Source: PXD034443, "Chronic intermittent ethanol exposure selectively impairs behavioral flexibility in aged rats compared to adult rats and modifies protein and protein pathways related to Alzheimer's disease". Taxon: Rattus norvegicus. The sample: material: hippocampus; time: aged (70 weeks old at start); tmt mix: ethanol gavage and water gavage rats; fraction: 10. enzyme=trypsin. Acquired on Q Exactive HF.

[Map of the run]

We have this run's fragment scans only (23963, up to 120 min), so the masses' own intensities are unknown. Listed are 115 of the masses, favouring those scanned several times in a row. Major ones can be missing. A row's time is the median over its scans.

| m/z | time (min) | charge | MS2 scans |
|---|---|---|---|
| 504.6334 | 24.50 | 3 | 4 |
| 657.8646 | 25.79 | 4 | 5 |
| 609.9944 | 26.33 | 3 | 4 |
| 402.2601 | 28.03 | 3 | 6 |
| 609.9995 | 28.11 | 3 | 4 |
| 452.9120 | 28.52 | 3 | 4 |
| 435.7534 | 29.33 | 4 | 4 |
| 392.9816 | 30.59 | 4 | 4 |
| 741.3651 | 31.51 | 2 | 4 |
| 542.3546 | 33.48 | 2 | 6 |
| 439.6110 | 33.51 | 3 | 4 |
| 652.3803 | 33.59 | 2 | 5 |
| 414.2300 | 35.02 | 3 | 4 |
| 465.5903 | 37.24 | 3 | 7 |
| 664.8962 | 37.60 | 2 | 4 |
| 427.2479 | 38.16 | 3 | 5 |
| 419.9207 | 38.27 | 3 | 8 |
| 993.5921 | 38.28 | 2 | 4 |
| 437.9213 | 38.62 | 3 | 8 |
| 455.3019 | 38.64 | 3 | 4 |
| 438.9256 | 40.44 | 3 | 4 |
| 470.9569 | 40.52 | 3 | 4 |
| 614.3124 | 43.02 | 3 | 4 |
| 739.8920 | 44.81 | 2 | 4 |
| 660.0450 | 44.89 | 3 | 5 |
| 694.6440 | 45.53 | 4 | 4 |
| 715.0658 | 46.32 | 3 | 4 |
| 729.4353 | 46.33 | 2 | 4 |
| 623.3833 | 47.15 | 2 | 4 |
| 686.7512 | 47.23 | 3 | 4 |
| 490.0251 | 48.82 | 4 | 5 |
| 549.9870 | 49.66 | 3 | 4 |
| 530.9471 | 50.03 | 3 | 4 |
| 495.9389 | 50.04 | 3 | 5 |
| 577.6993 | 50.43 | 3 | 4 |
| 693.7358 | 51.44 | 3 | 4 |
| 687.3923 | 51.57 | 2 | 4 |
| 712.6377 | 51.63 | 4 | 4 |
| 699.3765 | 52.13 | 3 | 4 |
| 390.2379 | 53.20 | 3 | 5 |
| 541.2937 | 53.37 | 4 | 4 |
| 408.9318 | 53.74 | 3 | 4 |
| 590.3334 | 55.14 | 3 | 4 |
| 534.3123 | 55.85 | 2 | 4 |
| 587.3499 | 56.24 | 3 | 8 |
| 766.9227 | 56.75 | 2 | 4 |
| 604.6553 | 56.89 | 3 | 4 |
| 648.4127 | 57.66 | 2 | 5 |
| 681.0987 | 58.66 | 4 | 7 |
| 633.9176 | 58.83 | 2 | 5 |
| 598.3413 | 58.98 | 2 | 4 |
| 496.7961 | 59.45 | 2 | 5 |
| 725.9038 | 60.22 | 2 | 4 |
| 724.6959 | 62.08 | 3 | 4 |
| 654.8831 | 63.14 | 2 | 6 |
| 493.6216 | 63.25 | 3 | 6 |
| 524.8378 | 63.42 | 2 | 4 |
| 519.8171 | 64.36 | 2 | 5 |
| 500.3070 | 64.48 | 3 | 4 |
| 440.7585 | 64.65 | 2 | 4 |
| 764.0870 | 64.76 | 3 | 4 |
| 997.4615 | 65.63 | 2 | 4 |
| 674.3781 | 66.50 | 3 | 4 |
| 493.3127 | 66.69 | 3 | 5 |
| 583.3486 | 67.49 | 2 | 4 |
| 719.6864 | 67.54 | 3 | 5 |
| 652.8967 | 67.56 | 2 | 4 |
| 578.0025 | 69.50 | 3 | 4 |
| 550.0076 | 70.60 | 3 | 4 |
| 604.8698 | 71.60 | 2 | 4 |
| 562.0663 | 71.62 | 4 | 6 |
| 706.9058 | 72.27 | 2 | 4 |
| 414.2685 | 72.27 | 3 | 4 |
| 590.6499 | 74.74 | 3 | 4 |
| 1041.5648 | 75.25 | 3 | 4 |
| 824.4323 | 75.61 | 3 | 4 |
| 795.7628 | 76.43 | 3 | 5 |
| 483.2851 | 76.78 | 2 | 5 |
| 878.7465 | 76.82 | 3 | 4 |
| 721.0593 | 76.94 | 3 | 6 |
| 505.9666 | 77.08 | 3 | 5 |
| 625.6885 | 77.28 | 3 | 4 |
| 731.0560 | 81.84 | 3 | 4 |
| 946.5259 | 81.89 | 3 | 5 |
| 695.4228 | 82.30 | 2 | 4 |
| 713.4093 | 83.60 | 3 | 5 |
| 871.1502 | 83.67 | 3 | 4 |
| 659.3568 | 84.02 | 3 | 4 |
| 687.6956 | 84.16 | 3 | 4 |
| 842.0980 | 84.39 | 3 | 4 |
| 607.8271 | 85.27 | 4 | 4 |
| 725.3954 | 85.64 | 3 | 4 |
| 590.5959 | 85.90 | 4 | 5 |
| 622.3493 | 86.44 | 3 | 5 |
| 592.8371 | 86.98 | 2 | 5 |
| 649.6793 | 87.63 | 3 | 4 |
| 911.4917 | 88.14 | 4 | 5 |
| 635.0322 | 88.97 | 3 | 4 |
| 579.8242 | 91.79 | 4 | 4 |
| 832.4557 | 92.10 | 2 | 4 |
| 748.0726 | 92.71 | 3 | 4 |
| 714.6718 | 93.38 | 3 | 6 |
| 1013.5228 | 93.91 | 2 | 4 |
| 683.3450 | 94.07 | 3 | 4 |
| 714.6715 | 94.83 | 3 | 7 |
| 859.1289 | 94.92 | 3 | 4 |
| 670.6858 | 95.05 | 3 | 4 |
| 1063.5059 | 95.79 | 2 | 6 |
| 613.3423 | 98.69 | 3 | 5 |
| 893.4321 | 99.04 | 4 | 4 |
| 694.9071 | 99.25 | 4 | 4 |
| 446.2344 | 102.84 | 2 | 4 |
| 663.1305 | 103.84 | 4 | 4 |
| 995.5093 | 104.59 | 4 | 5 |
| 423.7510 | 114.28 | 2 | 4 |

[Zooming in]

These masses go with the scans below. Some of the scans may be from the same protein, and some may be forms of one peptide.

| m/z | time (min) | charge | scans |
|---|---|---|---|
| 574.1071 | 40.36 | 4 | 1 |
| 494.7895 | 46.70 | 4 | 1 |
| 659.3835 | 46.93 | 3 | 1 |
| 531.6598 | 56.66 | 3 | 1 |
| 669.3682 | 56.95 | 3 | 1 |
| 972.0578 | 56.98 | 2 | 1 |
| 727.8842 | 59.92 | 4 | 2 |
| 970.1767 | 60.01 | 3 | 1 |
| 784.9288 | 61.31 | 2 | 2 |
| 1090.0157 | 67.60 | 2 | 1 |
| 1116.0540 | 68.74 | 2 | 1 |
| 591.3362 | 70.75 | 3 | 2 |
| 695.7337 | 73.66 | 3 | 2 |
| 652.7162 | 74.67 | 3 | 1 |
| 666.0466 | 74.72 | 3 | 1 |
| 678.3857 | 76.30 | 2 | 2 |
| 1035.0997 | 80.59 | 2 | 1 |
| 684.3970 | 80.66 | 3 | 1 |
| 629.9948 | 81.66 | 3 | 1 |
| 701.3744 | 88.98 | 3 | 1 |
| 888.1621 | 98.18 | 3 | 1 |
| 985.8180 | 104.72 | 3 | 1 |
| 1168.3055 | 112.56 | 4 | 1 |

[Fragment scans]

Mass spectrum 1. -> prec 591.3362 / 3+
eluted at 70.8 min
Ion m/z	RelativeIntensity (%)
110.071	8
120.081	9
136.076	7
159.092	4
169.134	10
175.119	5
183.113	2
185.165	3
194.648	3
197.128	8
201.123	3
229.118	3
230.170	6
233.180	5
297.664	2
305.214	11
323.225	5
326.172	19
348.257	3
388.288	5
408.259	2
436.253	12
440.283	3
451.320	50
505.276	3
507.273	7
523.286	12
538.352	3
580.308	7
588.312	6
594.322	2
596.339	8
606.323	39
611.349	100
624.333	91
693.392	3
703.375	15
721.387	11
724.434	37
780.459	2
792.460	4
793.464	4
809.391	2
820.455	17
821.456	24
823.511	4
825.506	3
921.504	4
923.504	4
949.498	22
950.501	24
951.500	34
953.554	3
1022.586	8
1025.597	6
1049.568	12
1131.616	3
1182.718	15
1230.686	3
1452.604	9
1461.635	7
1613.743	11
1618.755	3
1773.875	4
Best candidate: (tmtpro)-MSTPVEVLC(cam)K(tmtpro)
Confidence in the match: firm
Protein: non-specific serine/threonine protein kinase (Csnk1a1, A0ABK0LL64)
Identified fragments: PV-CO internal = 169.134 | PV internal = 197.128 | VE-CO internal = 201.123 | VE internal = 229.118 | y2-NH3^2 = 297.664 | tag ion = 305.214 | PVE internal = 326.172 | a1 = 408.259 | b1 = 436.253 | y1 = 451.320 | b2-H2O = 505.276 | b2 = 523.286 | y2-NH3 = 594.322 | a3 = 596.339 | b3-H2O = 606.323 | y2 = 611.349 | b3 = 624.333 | a4 = 693.392 | b4-H2O = 703.375 | b4 = 721.387 | y3 = 724.434 | a5 = 792.460 | b5 = 820.455 | a6 = 921.504 | b6 = 949.498 | b6 iso1 = 950.501

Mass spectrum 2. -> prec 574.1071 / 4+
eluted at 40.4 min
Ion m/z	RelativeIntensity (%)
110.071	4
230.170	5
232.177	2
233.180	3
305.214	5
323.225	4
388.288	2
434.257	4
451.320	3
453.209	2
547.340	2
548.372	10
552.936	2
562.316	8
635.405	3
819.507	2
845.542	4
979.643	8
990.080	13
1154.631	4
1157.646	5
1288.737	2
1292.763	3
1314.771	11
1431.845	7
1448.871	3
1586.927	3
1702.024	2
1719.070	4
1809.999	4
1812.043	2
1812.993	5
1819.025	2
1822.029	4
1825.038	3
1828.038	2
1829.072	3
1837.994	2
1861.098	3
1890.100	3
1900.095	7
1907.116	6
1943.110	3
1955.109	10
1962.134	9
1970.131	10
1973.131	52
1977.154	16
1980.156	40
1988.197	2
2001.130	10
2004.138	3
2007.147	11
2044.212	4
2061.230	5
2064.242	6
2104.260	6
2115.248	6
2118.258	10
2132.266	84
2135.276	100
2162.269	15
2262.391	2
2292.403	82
Best candidate: (tmtpro)-EIK(tmtpro)PSERPLSPK(tmtpro)
Confidence in the match: good
Protein: Rho guanine nucleotide exchange factor 6 (Arhgef6, Q5XXR3)
Identified fragments: tag ion = 305.214 | b1 = 434.257 | y1 = 451.320 | b2 = 547.340 | y2 = 548.372 | y3 = 635.405 | y5 = 845.542 | b3 = 979.643 | b6 = 1292.763 | y9 = 1314.771 | b7-NH3 = 1431.845 | b7 = 1448.871

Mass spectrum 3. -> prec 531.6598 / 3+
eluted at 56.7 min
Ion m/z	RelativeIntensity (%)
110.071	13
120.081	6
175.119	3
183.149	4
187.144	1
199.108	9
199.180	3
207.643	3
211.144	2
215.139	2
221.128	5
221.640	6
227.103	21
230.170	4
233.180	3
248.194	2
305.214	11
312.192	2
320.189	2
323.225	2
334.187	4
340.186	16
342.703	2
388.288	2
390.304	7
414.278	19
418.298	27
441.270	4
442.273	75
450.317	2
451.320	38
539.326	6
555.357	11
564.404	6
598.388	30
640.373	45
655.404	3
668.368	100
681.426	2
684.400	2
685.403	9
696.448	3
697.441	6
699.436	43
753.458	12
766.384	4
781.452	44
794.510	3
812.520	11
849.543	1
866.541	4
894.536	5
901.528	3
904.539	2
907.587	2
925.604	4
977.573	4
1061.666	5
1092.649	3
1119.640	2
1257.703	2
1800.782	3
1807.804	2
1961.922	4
Best candidate: (tmtpro)-HPELITFK(tmtpro)
Confidence in the match: firm
Protein: TBC1 domain family member 23 (Tbc1d23, D4AAH9)
Identified fragments: imm. H = 110.071 | imm. F = 120.081 | IT-CO internal = 187.144 | PE-CO internal = 199.108 | IT internal = 215.139 | b1^2 = 221.640 | PE internal = 227.103 | tag ion = 305.214 | PEL internal = 340.186 | a1 = 414.278 | b1 = 442.273 | y1 = 451.320 | b2 = 539.326 | y2 = 598.388 | a3 = 640.373 | b3 = 668.368 | y3-H2O = 681.426 | y3 = 699.436 | a4 = 753.458 | b4 = 781.452 | y4-H2O = 794.510 | y4 = 812.520 | a5 = 866.541 | b5 = 894.536 | y5-H2O = 907.587 | y5 = 925.604 | b6-H2O = 977.573

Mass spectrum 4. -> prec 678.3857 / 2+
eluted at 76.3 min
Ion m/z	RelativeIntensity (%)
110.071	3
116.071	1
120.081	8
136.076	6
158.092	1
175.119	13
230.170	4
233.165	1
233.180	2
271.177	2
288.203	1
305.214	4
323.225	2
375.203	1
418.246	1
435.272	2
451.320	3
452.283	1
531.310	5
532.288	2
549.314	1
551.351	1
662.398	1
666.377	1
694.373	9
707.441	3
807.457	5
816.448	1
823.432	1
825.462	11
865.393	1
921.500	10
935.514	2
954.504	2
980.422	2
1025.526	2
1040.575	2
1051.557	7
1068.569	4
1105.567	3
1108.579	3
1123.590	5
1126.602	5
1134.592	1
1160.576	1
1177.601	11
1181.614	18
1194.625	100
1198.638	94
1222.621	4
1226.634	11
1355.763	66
Best candidate: (tmtpro)-PEYLNFIR
Confidence in the match: firm
Protein: Heat shock protein HSP 90-alpha (Hsp90aa1, P82995) (or a close relative)
Identified fragments: imm. F = 120.081 | imm. Y = 136.076 | y1-NH3 = 158.092 | y1 = 175.119 | y2-NH3 = 271.177 | y2 = 288.203 | tag ion = 305.214 | LNF internal = 375.203 | y3-NH3 = 418.246 | y3 = 435.272 | b2 = 531.310 | y4-NH3 = 532.288 | y4 = 549.314 | y5 = 662.398 | a3 = 666.377 | b3 = 694.373 | b4 = 807.457 | y6 = 825.462 | b5 = 921.500 | y7 = 954.504 | a6 = 1040.575 | b6 = 1068.569 | prec = 1355.763

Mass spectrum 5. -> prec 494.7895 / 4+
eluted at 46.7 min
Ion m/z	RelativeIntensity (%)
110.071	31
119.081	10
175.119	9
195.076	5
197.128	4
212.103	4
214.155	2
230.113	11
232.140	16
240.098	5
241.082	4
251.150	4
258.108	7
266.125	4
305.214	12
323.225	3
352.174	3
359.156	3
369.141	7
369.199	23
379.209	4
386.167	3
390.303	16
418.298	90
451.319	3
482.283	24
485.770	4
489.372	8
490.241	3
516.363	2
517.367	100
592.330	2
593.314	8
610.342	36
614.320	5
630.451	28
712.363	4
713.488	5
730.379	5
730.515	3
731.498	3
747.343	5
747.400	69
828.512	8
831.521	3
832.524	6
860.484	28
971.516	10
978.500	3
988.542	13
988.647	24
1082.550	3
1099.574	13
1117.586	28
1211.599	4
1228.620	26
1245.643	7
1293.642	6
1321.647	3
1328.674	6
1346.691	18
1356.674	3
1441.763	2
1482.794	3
Best candidate: (tmtpro)-LVLTQEQLHQLHGR
Confidence in the match: firm
Protein: Dynactin subunit 1 (Dctn1, P28023)
Identified fragments: imm. H = 110.071 | y1 = 175.119 | TQ-H2O internal = 212.103 | TQ internal = 230.113 | y2 = 232.140 | QE-H2O internal = 240.098 | LH internal = 251.150 | QE internal = 258.108 | HQ internal = 266.125 | tag ion = 305.214 | y3-NH3 = 352.174 | TQE internal = 359.156 | y3 = 369.199 | QLH internal = 379.209 | QEQ internal = 386.167 | a1 = 390.303 | b1 = 418.298 | y4 = 482.283 | a2 = 489.372 | b2 = 517.367 | y5-NH3 = 593.314 | y5 = 610.342 | y10-H2O^2 = 614.320 | b3 = 630.451 | b4-H2O = 713.488 | b4 = 731.498 | y6 = 747.400 | y7 = 860.484 | y8-NH3 = 971.516 | y8 = 988.542 | y9-H2O = 1099.574 | y9 = 1117.586 | y10-NH3 = 1228.620 | y10 = 1245.643 | y11-H2O = 1328.674 | y11 = 1346.691 | y12-H2O = 1441.763

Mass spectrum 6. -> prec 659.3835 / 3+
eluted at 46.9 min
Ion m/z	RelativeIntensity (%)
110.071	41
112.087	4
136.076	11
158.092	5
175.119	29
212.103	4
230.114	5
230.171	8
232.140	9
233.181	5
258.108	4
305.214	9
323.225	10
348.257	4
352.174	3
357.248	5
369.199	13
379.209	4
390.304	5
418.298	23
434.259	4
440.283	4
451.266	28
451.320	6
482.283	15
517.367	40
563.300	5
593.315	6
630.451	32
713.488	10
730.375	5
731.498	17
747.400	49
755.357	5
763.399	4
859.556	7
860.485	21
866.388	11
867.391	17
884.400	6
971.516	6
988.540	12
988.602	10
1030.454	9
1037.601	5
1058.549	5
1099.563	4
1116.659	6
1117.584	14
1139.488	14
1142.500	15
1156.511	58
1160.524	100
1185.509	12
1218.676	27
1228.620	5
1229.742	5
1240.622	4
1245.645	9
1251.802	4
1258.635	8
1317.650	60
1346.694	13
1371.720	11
The same neutral mass as scan 5, at another charge and at about the same time. The peaks in common include scan 5's y3, y4, y6, y7, y8, y9, y10 and y11.
Best candidate: (tmtpro)-LVLTQEQLHQLHGR
Confidence in the match: firm
Protein: Dynactin subunit 1 (Dctn1, P28023)
Identified fragments: imm. H = 110.071 | imm. R-NH3 = 112.087 | y1-NH3 = 158.092 | y1 = 175.119 | TQ-H2O internal = 212.103 | TQ internal = 230.114 | y2 = 232.140 | QE internal = 258.108 | tag ion = 305.214 | y3-NH3 = 352.174 | y3 = 369.199 | QLH internal = 379.209 | a1 = 390.304 | b1 = 418.298 | y4 = 482.283 | b2 = 517.367 | y5-NH3 = 593.315 | b3 = 630.451 | b4-H2O = 713.488 | y6-NH3 = 730.375 | b4 = 731.498 | y6 = 747.400 | b5 = 859.556 | y7 = 860.485 | y8-NH3 = 971.516 | y8 = 988.540 | b6 = 988.602 | b7 = 1116.659 | y9 = 1117.584 | y10-NH3 = 1228.620 | b8 = 1229.742 | y10 = 1245.645 | y11 = 1346.694

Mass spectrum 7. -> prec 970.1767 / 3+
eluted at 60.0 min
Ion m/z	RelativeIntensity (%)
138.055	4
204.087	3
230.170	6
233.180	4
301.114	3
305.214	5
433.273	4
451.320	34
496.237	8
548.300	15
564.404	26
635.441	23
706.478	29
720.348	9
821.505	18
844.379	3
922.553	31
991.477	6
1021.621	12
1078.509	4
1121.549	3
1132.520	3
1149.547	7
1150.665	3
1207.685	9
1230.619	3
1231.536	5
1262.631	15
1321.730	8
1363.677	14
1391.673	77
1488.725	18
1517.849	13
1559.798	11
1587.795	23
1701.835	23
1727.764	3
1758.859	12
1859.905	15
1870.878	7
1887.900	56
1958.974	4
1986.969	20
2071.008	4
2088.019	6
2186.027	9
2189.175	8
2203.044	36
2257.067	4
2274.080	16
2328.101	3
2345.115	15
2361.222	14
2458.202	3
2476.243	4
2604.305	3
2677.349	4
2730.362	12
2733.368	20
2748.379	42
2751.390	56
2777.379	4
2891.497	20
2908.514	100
Best candidate: (tmtpro)-QDGDRDSALEPVNGEVTDAALK(tmtpro)
Confidence in the match: firm
Protein: Family with sequence similarity 169, member A (Fam169a, A0A8I6G2A6)
Identified fragments: NGE internal = 301.114 | tag ion = 305.214 | b1 = 433.273 | y1 = 451.320 | b6^2 = 496.237 | b2 = 548.300 | y2 = 564.404 | y3 = 635.441 | y4 = 706.478 | b4 = 720.348 | y5 = 821.505 | y6 = 922.553 | b6 = 991.477 | y7 = 1021.621 | b7 = 1078.509 | a8 = 1121.549 | b8-NH3 = 1132.520 | b8 = 1149.547 | y8 = 1150.665 | y9 = 1207.685 | b9 = 1262.631 | y10 = 1321.730 | a10 = 1363.677 | b10 = 1391.673 | b11 = 1488.725 | y12 = 1517.849 | a12 = 1559.798 | b12 = 1587.795 | b13 = 1701.835 | b14 = 1758.859 | a15 = 1859.905 | b15-NH3 = 1870.878 | b15 = 1887.900 | a16 = 1958.974 | b16 = 1986.969 | b17-NH3 = 2071.008 | b17 = 2088.019 | b18-NH3 = 2186.027 | y18 = 2189.175 | b18 = 2203.044 | b19-NH3 = 2257.067 | b19 = 2274.080 | b20-NH3 = 2328.101 | b20 = 2345.115 | y20 = 2361.222 | b21 = 2458.202 | y21 = 2476.243 | prec = 2908.514

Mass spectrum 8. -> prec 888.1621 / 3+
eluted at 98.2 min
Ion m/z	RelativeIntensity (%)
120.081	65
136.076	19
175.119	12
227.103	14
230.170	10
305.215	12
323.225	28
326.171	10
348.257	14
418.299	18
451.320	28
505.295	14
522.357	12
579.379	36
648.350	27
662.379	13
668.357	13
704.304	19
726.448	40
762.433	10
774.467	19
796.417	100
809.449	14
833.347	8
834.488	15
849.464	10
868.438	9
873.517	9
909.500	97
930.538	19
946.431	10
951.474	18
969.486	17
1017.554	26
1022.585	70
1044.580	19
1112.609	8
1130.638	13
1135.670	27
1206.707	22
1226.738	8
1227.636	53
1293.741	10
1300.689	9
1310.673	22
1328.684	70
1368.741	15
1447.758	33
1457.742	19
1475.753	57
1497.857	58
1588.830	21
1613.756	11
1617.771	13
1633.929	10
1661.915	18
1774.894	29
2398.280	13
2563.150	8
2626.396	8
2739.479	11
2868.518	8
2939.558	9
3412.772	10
Best candidate: (tmtpro)-AEYQILLASPEVNGFFGAK(tmtpro)
Confidence in the match: firm
Protein: CDP-diacylglycerol--glycerol-3-phosphate 3-phosphatidyltransferase (Pgs1, A6HL41)
Identified fragments: imm. F = 120.081 | imm. Y = 136.076 | PE internal = 227.103 | tag ion = 305.215 | PEV internal = 326.171 | a1 = 348.257 | y1 = 451.320 | b2 = 505.295 | y2 = 522.357 | y3 = 579.379 | b3 = 668.357 | y4 = 726.448 | b4 = 796.417 | y5 = 873.517 | b5 = 909.500 | y6 = 930.538 | b6 = 1022.585 | y7 = 1044.580 | b7 = 1135.670 | b8 = 1206.707 | b9 = 1293.741

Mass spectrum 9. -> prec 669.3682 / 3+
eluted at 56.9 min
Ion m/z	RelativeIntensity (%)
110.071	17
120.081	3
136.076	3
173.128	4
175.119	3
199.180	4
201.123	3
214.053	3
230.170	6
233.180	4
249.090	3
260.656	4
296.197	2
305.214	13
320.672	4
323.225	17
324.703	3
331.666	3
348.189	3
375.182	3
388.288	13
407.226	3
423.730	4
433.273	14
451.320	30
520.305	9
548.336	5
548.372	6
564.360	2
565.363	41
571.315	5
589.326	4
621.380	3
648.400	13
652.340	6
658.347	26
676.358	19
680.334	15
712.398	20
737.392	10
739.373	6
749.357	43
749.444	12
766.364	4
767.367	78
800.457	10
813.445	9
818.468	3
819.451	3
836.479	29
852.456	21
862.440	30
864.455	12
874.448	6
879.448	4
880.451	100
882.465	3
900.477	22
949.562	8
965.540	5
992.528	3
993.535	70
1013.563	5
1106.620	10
Best candidate: (tmtpro)-QSC(cam)SILISTM(ox)NK(tmtpro)
Confidence in the match: firm
Protein: Dynactin subunit 1 (Dctn1, P28023)
Identified fragments: SI-CO internal = 173.128 | SI internal = 201.123 | TM(ox) internal = 249.090 | tag ion = 305.214 | y3-NH3^2 = 348.189 | y4^2 = 407.226 | b1 = 433.273 | y1 = 451.320 | b2 = 520.305 | y2-NH3 = 548.336 | y2 = 565.363 | y3-CH4SO = 648.400 | a3 = 652.340 | b3 = 680.334 | y3 = 712.398 | a4 = 739.373 | b4-H2O = 749.357 | y4-CH4SO = 749.444 | b4 = 767.367 | y4 = 813.445 | y5-CH4SO = 836.479 | a5 = 852.456 | b5-H2O = 862.440 | b5 = 880.451 | y5-H2O = 882.465 | y5 = 900.477 | y6-CH4SO = 949.562 | a6 = 965.540 | b6 = 993.535 | y6 = 1013.563 | b7 = 1106.620

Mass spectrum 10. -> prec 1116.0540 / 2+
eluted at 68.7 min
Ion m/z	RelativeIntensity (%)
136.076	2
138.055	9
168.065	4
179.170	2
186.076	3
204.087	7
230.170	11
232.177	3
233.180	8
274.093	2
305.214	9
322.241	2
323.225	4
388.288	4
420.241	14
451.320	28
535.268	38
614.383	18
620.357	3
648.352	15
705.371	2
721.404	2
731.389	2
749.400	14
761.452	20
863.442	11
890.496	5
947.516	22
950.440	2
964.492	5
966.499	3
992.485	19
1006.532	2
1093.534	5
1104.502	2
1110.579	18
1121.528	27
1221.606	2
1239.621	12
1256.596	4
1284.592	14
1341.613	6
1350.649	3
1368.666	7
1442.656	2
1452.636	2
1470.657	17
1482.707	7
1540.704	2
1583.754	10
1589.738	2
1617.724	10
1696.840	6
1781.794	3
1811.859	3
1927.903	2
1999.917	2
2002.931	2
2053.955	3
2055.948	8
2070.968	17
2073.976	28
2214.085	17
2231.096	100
Best candidate: (tmtpro)-DDITNEEYGEFYK(tmtpro)
Confidence in the match: firm
Protein: Heat shock protein HSP 90-alpha (Hsp90aa1, P82995)
Identified fragments: imm. Y = 136.076 | tag ion = 305.214 | b1 = 420.241 | y1 = 451.320 | b2 = 535.268 | y2 = 614.383 | a3 = 620.357 | b3 = 648.352 | a4 = 721.404 | b4-H2O = 731.389 | b4 = 749.400 | y3 = 761.452 | b5 = 863.442 | y4 = 890.496 | y5 = 947.516 | a6 = 964.492 | b6 = 992.485 | a7 = 1093.534 | b7-NH3 = 1104.502 | y6 = 1110.579 | b7 = 1121.528 | y7-H2O = 1221.606 | y7 = 1239.621 | a8 = 1256.596 | b8 = 1284.592 | b9 = 1341.613 | y8-H2O = 1350.649 | y8 = 1368.666 | a10 = 1442.656 | b10-H2O = 1452.636 | b10 = 1470.657 | y9 = 1482.707 | y10 = 1583.754 | a11 = 1589.738 | b11 = 1617.724 | y11 = 1696.840 | y12 = 1811.859 | prec = 2231.096

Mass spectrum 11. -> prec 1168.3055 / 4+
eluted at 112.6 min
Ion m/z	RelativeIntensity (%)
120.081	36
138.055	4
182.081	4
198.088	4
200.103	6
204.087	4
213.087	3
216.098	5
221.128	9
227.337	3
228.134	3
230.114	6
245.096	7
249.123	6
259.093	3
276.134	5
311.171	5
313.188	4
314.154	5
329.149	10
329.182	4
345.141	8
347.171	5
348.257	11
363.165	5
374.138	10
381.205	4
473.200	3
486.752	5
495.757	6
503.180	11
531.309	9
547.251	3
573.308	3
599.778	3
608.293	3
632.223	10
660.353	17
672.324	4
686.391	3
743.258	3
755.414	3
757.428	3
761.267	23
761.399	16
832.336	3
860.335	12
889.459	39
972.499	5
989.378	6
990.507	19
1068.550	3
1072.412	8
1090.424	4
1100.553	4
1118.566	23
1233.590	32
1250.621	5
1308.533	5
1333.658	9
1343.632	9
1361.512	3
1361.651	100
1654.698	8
Best candidate: (tmtpro)-PEETQTQDQPMEEEEVETFAFQAEIAQLM(ox)SLIINTFY
Confidence in the match: tentative
Alternative assignments: (tmtpro)-PEETQTQDQPM(ox)EEEEVETFAFQAEIAQLMSLIINTFY - tentative; (tmtpro)-PEETQTQDQP(ox)MEEEEVETFAFQAEIAQLMSLIINTFY - speculative
The peaks do not settle the modification site.
Protein: Heat shock protein HSP 90-alpha (Hsp90aa1, P82995)
Identified fragments (best match): imm. F = 120.081 | y1 = 182.081 | NT-H2O internal = 198.088 | QA internal = 200.103 | NT internal = 216.098 | TF-CO internal = 221.128 | IN internal = 228.134 | TQ internal = 230.114 | TF internal = 249.123 | EE internal = 259.093 | FQ internal = 276.134 | INT-H2O internal = 311.171 | IAQ internal = 313.188 | y2 = 329.149 | INT internal = 329.182 | TQD internal = 345.141 | AFQ internal = 347.171 | NTF internal = 363.165 | QTQD internal = 473.200 | b2 = 531.309 | b3 = 660.353 | b4 = 761.399 | b5 = 889.459 | b6-H2O = 972.499 | b6 = 990.507 | b7-H2O = 1100.553 | b7 = 1118.566 | b8 = 1233.590 | a9 = 1333.658 | b9-H2O = 1343.632 | b9 = 1361.651

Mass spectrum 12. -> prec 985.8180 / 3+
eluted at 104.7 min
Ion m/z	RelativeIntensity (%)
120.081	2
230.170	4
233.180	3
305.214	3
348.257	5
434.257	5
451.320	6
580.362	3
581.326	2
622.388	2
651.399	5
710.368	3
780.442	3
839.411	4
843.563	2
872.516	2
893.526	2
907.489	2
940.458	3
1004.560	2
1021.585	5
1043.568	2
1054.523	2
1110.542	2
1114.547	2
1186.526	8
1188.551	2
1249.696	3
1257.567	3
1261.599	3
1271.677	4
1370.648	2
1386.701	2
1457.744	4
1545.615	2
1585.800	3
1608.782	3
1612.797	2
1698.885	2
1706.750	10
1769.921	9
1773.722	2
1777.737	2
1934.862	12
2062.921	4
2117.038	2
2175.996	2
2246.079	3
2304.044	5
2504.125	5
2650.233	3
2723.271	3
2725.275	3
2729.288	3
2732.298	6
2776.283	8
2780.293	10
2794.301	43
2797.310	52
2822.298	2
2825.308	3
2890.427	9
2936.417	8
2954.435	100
Best candidate: (tmtpro)-EFEETMDALQADIDQLEAEK(tmtpro) and a sodium ion in place of a proton (+21.982 Da), position not fixed by the fragments
Confidence in the match: good
Protein: Dynactin subunit 1 (Dctn1, P28023)
Identified fragments: imm. F = 120.081 | tag ion = 305.214 | b1 = 434.257 | y1 = 451.320 | y2 = 580.362 | b2 = 581.326 | y3 = 651.399 | b3 = 710.368 | y4 = 780.442 | b4 = 839.411 | y5 = 893.526 | b5 = 940.458 | y6-NH3 = 1004.560 | y6 = 1021.585 | y17-H2O^2 = 1114.547 | b7 = 1186.526 | y8 = 1249.696 | b8 = 1257.567 | y19^2 = 1261.599 | b9 = 1370.648 | y9 = 1386.701 | y10 = 1457.744 | y11 = 1585.800 | y12 = 1698.885 | b12 = 1706.750 | y13 = 1769.921 | b14 = 1934.862 | b15 = 2062.921 | y16 = 2117.038 | b16 = 2175.996 | y17 = 2246.079

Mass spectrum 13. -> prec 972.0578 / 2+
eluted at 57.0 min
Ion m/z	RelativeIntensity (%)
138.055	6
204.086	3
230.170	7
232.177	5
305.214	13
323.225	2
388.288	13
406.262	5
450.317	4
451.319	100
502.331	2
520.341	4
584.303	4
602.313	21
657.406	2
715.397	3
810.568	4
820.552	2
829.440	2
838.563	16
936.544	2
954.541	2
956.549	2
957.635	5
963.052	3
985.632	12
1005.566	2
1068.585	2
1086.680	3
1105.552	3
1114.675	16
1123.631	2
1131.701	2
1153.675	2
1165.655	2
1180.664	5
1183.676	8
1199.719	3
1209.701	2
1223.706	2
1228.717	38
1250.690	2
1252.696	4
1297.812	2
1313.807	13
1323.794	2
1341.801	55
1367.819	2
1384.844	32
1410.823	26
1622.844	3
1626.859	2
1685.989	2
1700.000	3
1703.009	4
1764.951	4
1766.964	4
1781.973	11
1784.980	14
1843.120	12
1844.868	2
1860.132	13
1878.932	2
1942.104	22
Best candidate: (tmtpro)-TK(tmtpro)FENLC(triox)K(tmtpro)
Confidence in the match: good
Protein: Heat shock protein HSP 90-alpha (Hsp90aa1, P82995)
Identified fragments: tag ion = 305.214 | b1 = 406.262 | y1 = 451.319 | y2-H2O = 584.303 | y2 = 602.313 | y3 = 715.397 | a2 = 810.568 | b2-H2O = 820.552 | y4 = 829.440 | b2 = 838.563 | a3 = 957.635 | prec-H2O^2 = 963.052 | b3 = 985.632 | a4 = 1086.680 | y6 = 1105.552 | b4 = 1114.675 | b5 = 1228.717 | a6 = 1313.807 | b6-H2O = 1323.794 | b6 = 1341.801

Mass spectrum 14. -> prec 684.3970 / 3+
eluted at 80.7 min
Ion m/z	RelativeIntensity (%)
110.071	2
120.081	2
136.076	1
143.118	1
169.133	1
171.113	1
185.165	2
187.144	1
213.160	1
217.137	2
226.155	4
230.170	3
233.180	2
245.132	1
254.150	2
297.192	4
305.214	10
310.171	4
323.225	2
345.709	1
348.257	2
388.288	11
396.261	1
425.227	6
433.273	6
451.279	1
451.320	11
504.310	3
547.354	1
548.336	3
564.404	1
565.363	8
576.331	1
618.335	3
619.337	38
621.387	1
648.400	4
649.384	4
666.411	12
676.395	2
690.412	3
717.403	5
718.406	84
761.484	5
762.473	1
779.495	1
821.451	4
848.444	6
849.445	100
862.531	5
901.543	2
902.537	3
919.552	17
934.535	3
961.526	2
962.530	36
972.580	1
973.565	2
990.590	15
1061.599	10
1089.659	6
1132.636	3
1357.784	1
Best candidate: (tmtpro)-QADVMIVAGT(-h2o)LTNK(tmtpro)
Confidence in the match: good
Protein: NADH dehydrogenase [ubiquinone] iron-sulfur protein 7, mitochondrial (Ndufs7, F7ELE5)
Identified fragments: VA-CO internal = 143.118 | VA internal = 171.113 | IV-CO internal = 185.165 | IV internal = 213.160 | MI-CO internal = 217.137 | MI internal = 245.132 | GT(-h2o)L internal = 254.150 | tag ion = 305.214 | b1 = 433.273 | y6-H2O^2 = 451.279 | y1 = 451.320 | b2 = 504.310 | y2-H2O = 547.354 | y2-NH3 = 548.336 | y2 = 565.363 | b3 = 619.337 | y3-H2O = 648.400 | y3-NH3 = 649.384 | y3 = 666.411 | a4 = 690.412 | b4 = 718.406 | y4-H2O = 761.484 | y4-NH3 = 762.473 | y4 = 779.495 | a5 = 821.451 | b5 = 849.445 | y5 = 862.531 | y6-H2O = 901.543 | y6 = 919.552 | a6 = 934.535 | b6 = 962.530 | y7-H2O = 972.580 | y7-NH3 = 973.565 | y7 = 990.590 | b7 = 1061.599 | y8 = 1089.659 | b8 = 1132.636

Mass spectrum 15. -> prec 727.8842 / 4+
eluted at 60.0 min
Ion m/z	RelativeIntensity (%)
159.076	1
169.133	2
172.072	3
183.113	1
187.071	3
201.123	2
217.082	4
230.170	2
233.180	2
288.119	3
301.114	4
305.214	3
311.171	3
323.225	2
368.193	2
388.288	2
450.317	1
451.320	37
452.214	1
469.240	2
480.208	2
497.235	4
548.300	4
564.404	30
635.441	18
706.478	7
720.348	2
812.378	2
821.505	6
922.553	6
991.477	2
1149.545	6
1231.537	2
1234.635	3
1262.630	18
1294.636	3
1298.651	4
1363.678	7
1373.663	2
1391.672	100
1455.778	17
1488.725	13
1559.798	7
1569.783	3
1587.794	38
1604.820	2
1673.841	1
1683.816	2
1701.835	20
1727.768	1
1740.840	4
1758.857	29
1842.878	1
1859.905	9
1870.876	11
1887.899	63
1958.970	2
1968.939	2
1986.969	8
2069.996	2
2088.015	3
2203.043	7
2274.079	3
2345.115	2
Same neutral mass as scan 7, in a different charge state and at about the same time. The peaks in common include scan 7's b19, b20, y1, y2, y3, y4, y5 and y6.
Best candidate: (tmtpro)-QDGDRDSALEPVNGEVTDAALK(tmtpro)
Confidence in the match: firm
Protein: Family with sequence similarity 169, member A (Fam169a, A0A8I6G2A6)
Identified fragments: SA internal = 159.076 | NG internal = 172.072 | VT-H2O internal = 183.113 | GE internal = 187.071 | VT internal = 201.123 | TD internal = 217.082 | TDA internal = 288.119 | NGE internal = 301.114 | tag ion = 305.214 | PVN internal = 311.171 | PVNG internal = 368.193 | y1 = 451.320 | PVNGE internal = 497.235 | b2 = 548.300 | y2 = 564.404 | y3 = 635.441 | y4 = 706.478 | b4 = 720.348 | y5 = 821.505 | y6 = 922.553 | b6 = 991.477 | b8 = 1149.545 | a9 = 1234.635 | b9 = 1262.630 | a10 = 1363.678 | b10-H2O = 1373.663 | b10 = 1391.672 | b11 = 1488.725 | a12 = 1559.798 | b12-H2O = 1569.783 | b12 = 1587.794 | a13 = 1673.841 | b13-H2O = 1683.816 | b13 = 1701.835 | b14-H2O = 1740.840 | b14 = 1758.857 | a15 = 1859.905 | b15-NH3 = 1870.876 | b15 = 1887.899 | a16 = 1958.970 | b16 = 1986.969 | b17-H2O = 2069.996 | b17 = 2088.015 | b18 = 2203.043 | b19 = 2274.079 | b20 = 2345.115

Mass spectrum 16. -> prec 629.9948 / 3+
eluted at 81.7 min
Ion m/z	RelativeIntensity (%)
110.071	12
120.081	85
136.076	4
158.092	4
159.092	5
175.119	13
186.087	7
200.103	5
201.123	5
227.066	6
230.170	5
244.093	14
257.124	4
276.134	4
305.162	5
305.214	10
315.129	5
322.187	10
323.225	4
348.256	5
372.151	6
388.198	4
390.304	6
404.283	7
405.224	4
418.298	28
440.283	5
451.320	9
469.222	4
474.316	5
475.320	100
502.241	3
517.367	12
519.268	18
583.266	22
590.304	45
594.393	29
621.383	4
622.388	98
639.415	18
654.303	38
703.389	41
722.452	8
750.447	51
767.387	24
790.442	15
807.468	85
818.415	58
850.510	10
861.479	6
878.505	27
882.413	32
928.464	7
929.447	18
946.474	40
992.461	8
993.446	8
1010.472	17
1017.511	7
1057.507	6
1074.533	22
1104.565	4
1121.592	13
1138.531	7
Best candidate: (tmtpro)-LGFQGAQDLANM(ox)FR
Confidence in the match: firm
Protein: NmrA-like family domain-containing protein 1 (Nmral1, A0A8I6G633)
Identified fragments: imm. F = 120.081 | y1-NH3 = 158.092 | y1 = 175.119 | QG internal = 186.087 | AQ internal = 200.103 | QD internal = 244.093 | QGA internal = 257.124 | FQ internal = 276.134 | y2-NH3 = 305.162 | tag ion = 305.214 | AQD internal = 315.129 | y2 = 322.187 | GAQD internal = 372.151 | a1 = 390.304 | y3-CH4SO = 405.224 | b1 = 418.298 | y3 = 469.222 | b2 = 475.320 | y4-CH4SO = 519.268 | y4 = 583.266 | y5-CH4SO = 590.304 | a3 = 594.393 | b3 = 622.388 | y5 = 654.303 | y6-CH4SO = 703.389 | a4 = 722.452 | b4 = 750.447 | y6 = 767.387 | b5-NH3 = 790.442 | b5 = 807.468 | y7-CH4SO = 818.415 | a6 = 850.510 | b6-NH3 = 861.479 | b6 = 878.505 | y7 = 882.413 | y8-CH4SO = 946.474 | y8-H2O = 992.461 | y8-NH3 = 993.446 | y8 = 1010.472 | y9-CH4SO = 1017.511 | y10-CH4SO = 1074.533 | b8-NH3 = 1104.565 | b8 = 1121.592 | y10 = 1138.531

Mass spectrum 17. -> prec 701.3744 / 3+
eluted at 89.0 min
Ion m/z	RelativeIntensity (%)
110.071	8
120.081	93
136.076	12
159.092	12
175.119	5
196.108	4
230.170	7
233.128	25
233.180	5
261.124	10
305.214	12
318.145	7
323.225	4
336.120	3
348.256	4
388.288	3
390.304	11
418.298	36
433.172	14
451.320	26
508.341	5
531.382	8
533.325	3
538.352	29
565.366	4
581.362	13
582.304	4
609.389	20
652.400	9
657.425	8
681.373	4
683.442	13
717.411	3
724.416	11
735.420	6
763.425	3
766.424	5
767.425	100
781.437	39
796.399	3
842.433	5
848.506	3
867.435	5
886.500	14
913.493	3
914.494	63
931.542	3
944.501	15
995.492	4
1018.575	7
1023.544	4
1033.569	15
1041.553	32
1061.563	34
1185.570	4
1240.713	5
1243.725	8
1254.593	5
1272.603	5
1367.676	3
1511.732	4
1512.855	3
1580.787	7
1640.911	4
Best candidate: (tmtpro)-IYAN(deam)FFPYGDASK(tmtpro)
Confidence in the match: firm
Protein: Neuron-specific calcium-binding protein hippocalcin (Hpca, P84076) (or a close relative)
Identified fragments: imm. F = 120.081 | imm. Y = 136.076 | PY-CO internal = 233.128 | PY internal = 261.124 | tag ion = 305.214 | PYG internal = 318.145 | YGD internal = 336.120 | a1 = 390.304 | b1 = 418.298 | PYGD internal = 433.172 | y1 = 451.320 | y2 = 538.352 | b2 = 581.362 | y3 = 609.389 | b3 = 652.400 | y4 = 724.416 | y5-H2O = 763.425 | b4 = 767.425 | y5 = 781.437 | a5 = 886.500 | b5 = 914.494 | y6 = 944.501 | y7-H2O = 1023.544 | a6 = 1033.569 | y7 = 1041.553 | b6 = 1061.563

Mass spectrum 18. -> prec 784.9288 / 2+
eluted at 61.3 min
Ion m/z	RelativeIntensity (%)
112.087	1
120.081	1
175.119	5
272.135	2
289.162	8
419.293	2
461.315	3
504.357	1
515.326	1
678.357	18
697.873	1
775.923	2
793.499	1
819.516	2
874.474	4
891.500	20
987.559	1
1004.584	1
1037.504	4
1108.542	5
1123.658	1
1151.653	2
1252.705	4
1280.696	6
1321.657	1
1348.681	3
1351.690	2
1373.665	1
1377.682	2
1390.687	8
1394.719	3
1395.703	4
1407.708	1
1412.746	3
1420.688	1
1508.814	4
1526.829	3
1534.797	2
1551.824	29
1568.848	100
Best candidate: (tmtpro)-RAPFDLFENR
Confidence in the match: firm
Protein: Heat shock protein HSP 90-alpha (Hsp90aa1, P82995)
Identified fragments: imm. R-NH3 = 112.087 | imm. F = 120.081 | y1 = 175.119 | y2-NH3 = 272.135 | y2 = 289.162 | b1 = 461.315 | a2 = 504.357 | b2-NH3 = 515.326 | y5 = 678.357 | b9^2 = 697.873 | prec-H2O^2 = 775.923 | b5-NH3 = 874.474 | b5 = 891.500 | b6-NH3 = 987.559 | b6 = 1004.584 | y8 = 1037.504 | y9 = 1108.542 | a7 = 1123.658 | b7 = 1151.653 | a8 = 1252.705 | b8 = 1280.696 | prec = 1568.848

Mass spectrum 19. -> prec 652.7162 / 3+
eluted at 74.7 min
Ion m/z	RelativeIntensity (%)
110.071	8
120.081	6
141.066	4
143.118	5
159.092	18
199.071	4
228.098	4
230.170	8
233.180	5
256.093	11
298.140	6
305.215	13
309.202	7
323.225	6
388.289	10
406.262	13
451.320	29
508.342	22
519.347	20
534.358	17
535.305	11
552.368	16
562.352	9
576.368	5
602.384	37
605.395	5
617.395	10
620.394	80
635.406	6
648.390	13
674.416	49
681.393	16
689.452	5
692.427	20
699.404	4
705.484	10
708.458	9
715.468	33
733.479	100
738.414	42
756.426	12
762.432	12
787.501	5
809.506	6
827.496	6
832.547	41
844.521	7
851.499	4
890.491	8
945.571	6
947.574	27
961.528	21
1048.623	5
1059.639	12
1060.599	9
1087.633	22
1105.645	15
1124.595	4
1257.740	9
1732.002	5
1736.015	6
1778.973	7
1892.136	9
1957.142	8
Best candidate: no confident match

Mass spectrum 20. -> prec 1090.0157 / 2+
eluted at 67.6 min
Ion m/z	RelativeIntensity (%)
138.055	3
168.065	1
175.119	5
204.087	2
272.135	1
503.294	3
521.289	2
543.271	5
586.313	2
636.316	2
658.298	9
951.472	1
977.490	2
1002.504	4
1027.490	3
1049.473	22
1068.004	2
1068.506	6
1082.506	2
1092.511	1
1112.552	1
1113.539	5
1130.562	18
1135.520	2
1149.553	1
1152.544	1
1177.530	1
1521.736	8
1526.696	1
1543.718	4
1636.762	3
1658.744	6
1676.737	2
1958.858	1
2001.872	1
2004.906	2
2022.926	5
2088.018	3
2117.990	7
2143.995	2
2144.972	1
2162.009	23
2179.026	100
Best candidate: no confident match

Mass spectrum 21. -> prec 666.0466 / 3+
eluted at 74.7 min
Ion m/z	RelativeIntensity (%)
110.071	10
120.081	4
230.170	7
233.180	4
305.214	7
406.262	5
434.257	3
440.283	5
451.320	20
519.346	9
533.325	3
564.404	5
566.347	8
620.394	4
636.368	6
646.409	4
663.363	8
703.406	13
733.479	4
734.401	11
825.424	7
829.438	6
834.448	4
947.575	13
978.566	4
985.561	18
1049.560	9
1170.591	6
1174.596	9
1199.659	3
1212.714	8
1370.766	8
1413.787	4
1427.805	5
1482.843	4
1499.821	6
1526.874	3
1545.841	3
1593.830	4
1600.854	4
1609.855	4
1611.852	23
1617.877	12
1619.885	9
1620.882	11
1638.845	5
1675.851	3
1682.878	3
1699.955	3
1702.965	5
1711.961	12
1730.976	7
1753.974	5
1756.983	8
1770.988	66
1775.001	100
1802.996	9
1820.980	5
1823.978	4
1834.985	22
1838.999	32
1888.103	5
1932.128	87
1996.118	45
Best candidate: no reliable match

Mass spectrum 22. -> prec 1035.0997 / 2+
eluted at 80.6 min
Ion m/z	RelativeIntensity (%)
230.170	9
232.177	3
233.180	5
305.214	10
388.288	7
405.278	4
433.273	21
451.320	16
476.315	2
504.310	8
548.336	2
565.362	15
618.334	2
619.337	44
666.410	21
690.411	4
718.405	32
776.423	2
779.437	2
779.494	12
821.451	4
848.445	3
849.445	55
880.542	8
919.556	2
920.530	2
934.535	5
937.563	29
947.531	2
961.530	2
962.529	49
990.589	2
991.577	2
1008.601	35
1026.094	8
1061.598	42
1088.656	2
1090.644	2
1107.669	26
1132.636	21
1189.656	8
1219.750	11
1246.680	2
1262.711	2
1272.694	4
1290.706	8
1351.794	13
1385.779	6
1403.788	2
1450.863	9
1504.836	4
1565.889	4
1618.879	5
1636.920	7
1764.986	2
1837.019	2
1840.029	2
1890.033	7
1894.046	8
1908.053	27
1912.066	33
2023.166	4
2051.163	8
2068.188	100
Against scan 14, this peptide measures about 18.02 Da heavier. Recurring here: that scan's b5, b6, b7, b8, y1, y2, y3 and y4. Shifted by that mass: that scan's y5 to 880.542, y6 to 937.563, y7 to 1008.601, y8 to 1107.669.
Best candidate: (tmtpro)-QADVMIVAGTLTNK(tmtpro)
Confidence in the match: firm
Protein: NADH dehydrogenase [ubiquinone] iron-sulfur protein 7, mitochondrial (Ndufs7, F7ELE5)
Identified fragments: tag ion = 305.214 | a1 = 405.278 | b1 = 433.273 | y1 = 451.320 | a2 = 476.315 | b2 = 504.310 | y2-NH3 = 548.336 | y2 = 565.362 | b3 = 619.337 | y3 = 666.410 | a4 = 690.411 | b4 = 718.405 | y4 = 779.494 | a5 = 821.451 | b5 = 849.445 | y5 = 880.542 | y6-H2O = 919.556 | y6-NH3 = 920.530 | a6 = 934.535 | y6 = 937.563 | b6 = 962.529 | y7-H2O = 990.589 | y7-NH3 = 991.577 | y7 = 1008.601 | prec-H2O^2 = 1026.094 | b7 = 1061.598 | y8-NH3 = 1090.644 | y8 = 1107.669 | b8 = 1132.636 | b9 = 1189.656 | a10 = 1262.711 | b10-H2O = 1272.694 | b10 = 1290.706 | y10 = 1351.794 | b11-H2O = 1385.779 | b11 = 1403.788 | y11 = 1450.863 | b12 = 1504.836 | y12 = 1565.889 | b13 = 1618.879 | y13 = 1636.920

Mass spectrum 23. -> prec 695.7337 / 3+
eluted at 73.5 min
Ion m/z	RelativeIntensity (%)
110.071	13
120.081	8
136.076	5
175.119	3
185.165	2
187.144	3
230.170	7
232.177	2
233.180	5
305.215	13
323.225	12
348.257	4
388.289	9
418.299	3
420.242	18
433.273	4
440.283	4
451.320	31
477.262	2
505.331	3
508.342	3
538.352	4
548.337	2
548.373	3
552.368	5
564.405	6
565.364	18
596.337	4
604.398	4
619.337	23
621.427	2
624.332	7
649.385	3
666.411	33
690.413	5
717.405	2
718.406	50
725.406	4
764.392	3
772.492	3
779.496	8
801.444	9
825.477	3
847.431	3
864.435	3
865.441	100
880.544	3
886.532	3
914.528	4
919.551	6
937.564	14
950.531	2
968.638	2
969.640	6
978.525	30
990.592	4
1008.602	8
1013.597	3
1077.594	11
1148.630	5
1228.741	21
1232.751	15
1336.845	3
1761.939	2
Against scan 22, the neutral mass is about 15.99 Da heavier. Recurring here: scan 22's b4, y1, y2, y3, y4, y5, y6 and y7. Moved by the same mass: scan 22's b5 to 865.441, b6 to 978.525, b7 to 1077.594, b8 to 1148.630.
Best candidate: (tmtpro)-QADVM(ox)IVAGTLTNK(tmtpro)
Confidence in the match: firm
Protein: NADH dehydrogenase [ubiquinone] iron-sulfur protein 7, mitochondrial (Ndufs7, F7ELE5)
Identified fragments: tag ion = 305.215 | b1 = 433.273 | y1 = 451.320 | y2-NH3 = 548.337 | y2 = 565.364 | b3 = 619.337 | y3-NH3 = 649.385 | y3 = 666.411 | a4 = 690.413 | b4 = 718.406 | y4 = 779.496 | b5-CH4SO = 801.444 | b5-H2O = 847.431 | b5 = 865.441 | y5 = 880.544 | b6-CH4SO = 914.528 | y6-H2O = 919.551 | y6 = 937.564 | a6 = 950.531 | b6 = 978.525 | y7-H2O = 990.592 | y7 = 1008.602 | b7-CH4SO = 1013.597 | b7 = 1077.594 | b8 = 1148.630

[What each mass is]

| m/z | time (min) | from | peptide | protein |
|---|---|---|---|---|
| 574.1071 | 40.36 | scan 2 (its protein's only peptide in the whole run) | (tmtpro)-EIK(tmtpro)PSERPLSPK(tmtpro) | Arhgef6 (rests on one peptide) |
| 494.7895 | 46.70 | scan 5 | (tmtpro)-LVLTQEQLHQLHGR | Dctn1 |
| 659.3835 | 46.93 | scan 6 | (tmtpro)-LVLTQEQLHQLHGR | Dctn1 |
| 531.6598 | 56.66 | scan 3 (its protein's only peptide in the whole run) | (tmtpro)-HPELITFK(tmtpro) | Tbc1d23 (rests on one peptide) |
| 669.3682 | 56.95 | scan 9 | (tmtpro)-QSC(cam)SILISTM(ox)NK(tmtpro) | Dctn1 |
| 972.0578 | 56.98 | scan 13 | (tmtpro)-TK(tmtpro)FENLC(triox)K(tmtpro) | Hsp90aa1 |
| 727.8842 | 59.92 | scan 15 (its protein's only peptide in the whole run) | (tmtpro)-QDGDRDSALEPVNGEVTDAALK(tmtpro) | Fam169a (rests on one peptide) |
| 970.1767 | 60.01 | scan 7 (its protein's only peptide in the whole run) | (tmtpro)-QDGDRDSALEPVNGEVTDAALK(tmtpro) | Fam169a (rests on one peptide) |
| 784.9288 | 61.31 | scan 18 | (tmtpro)-RAPFDLFENR | Hsp90aa1 |
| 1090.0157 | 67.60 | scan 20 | not assigned | - |
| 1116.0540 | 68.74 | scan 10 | (tmtpro)-DDITNEEYGEFYK(tmtpro) | Hsp90aa1 |
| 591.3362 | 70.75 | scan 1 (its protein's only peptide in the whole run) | (tmtpro)-MSTPVEVLC(cam)K(tmtpro) | Csnk1a1 (rests on one peptide) |
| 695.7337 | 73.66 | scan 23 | (tmtpro)-QADVM(ox)IVAGTLTNK(tmtpro) | Ndufs7 |
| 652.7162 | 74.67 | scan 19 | not assigned | - |
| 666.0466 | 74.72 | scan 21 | not assigned | - |
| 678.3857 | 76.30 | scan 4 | (tmtpro)-PEYLNFIR | Hsp90aa1 (or a close relative) |
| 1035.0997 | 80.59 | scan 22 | (tmtpro)-QADVMIVAGTLTNK(tmtpro) | Ndufs7 |
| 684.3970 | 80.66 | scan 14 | (tmtpro)-QADVMIVAGT(-h2o)LTNK(tmtpro) | Ndufs7 |
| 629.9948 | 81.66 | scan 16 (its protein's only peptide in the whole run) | (tmtpro)-LGFQGAQDLANM(ox)FR | Nmral1 (rests on one peptide) |
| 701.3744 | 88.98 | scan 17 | (tmtpro)-IYAN(deam)FFPYGDASK(tmtpro) | Hpca (or a close relative) |
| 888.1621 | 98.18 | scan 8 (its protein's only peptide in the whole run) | (tmtpro)-AEYQILLASPEVNGFFGAK(tmtpro) | Pgs1 (rests on one peptide) |
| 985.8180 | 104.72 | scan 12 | (tmtpro)-EFEETMDALQADIDQLEAEK(tmtpro) with a sodium ion in place of a proton (+21.982 Da); the site is not settled | Dctn1 |
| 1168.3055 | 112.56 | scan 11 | (tmtpro)-PEETQTQDQPMEEEEVETFAFQAEIAQLM(ox)SLIINTFY (site uncertain) | Hsp90aa1 |

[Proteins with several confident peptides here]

- Scans 4, 10, 11, 13 and 18: 5 peptides of Heat shock protein HSP 90-alpha (Hsp90aa1, P82995). These scans cover residues 2-38, 303-315, 347-356, 380-387 and 567-574 of its 733 residues. 1 of the peptides could also come from a close relative.
- Scans 5, 6, 9 and 12: 3 peptides of Dynactin subunit 1 (Dctn1, P28023). These scans cover residues 890-901, 1010-1029 and 1264-1277 of its 1280 residues.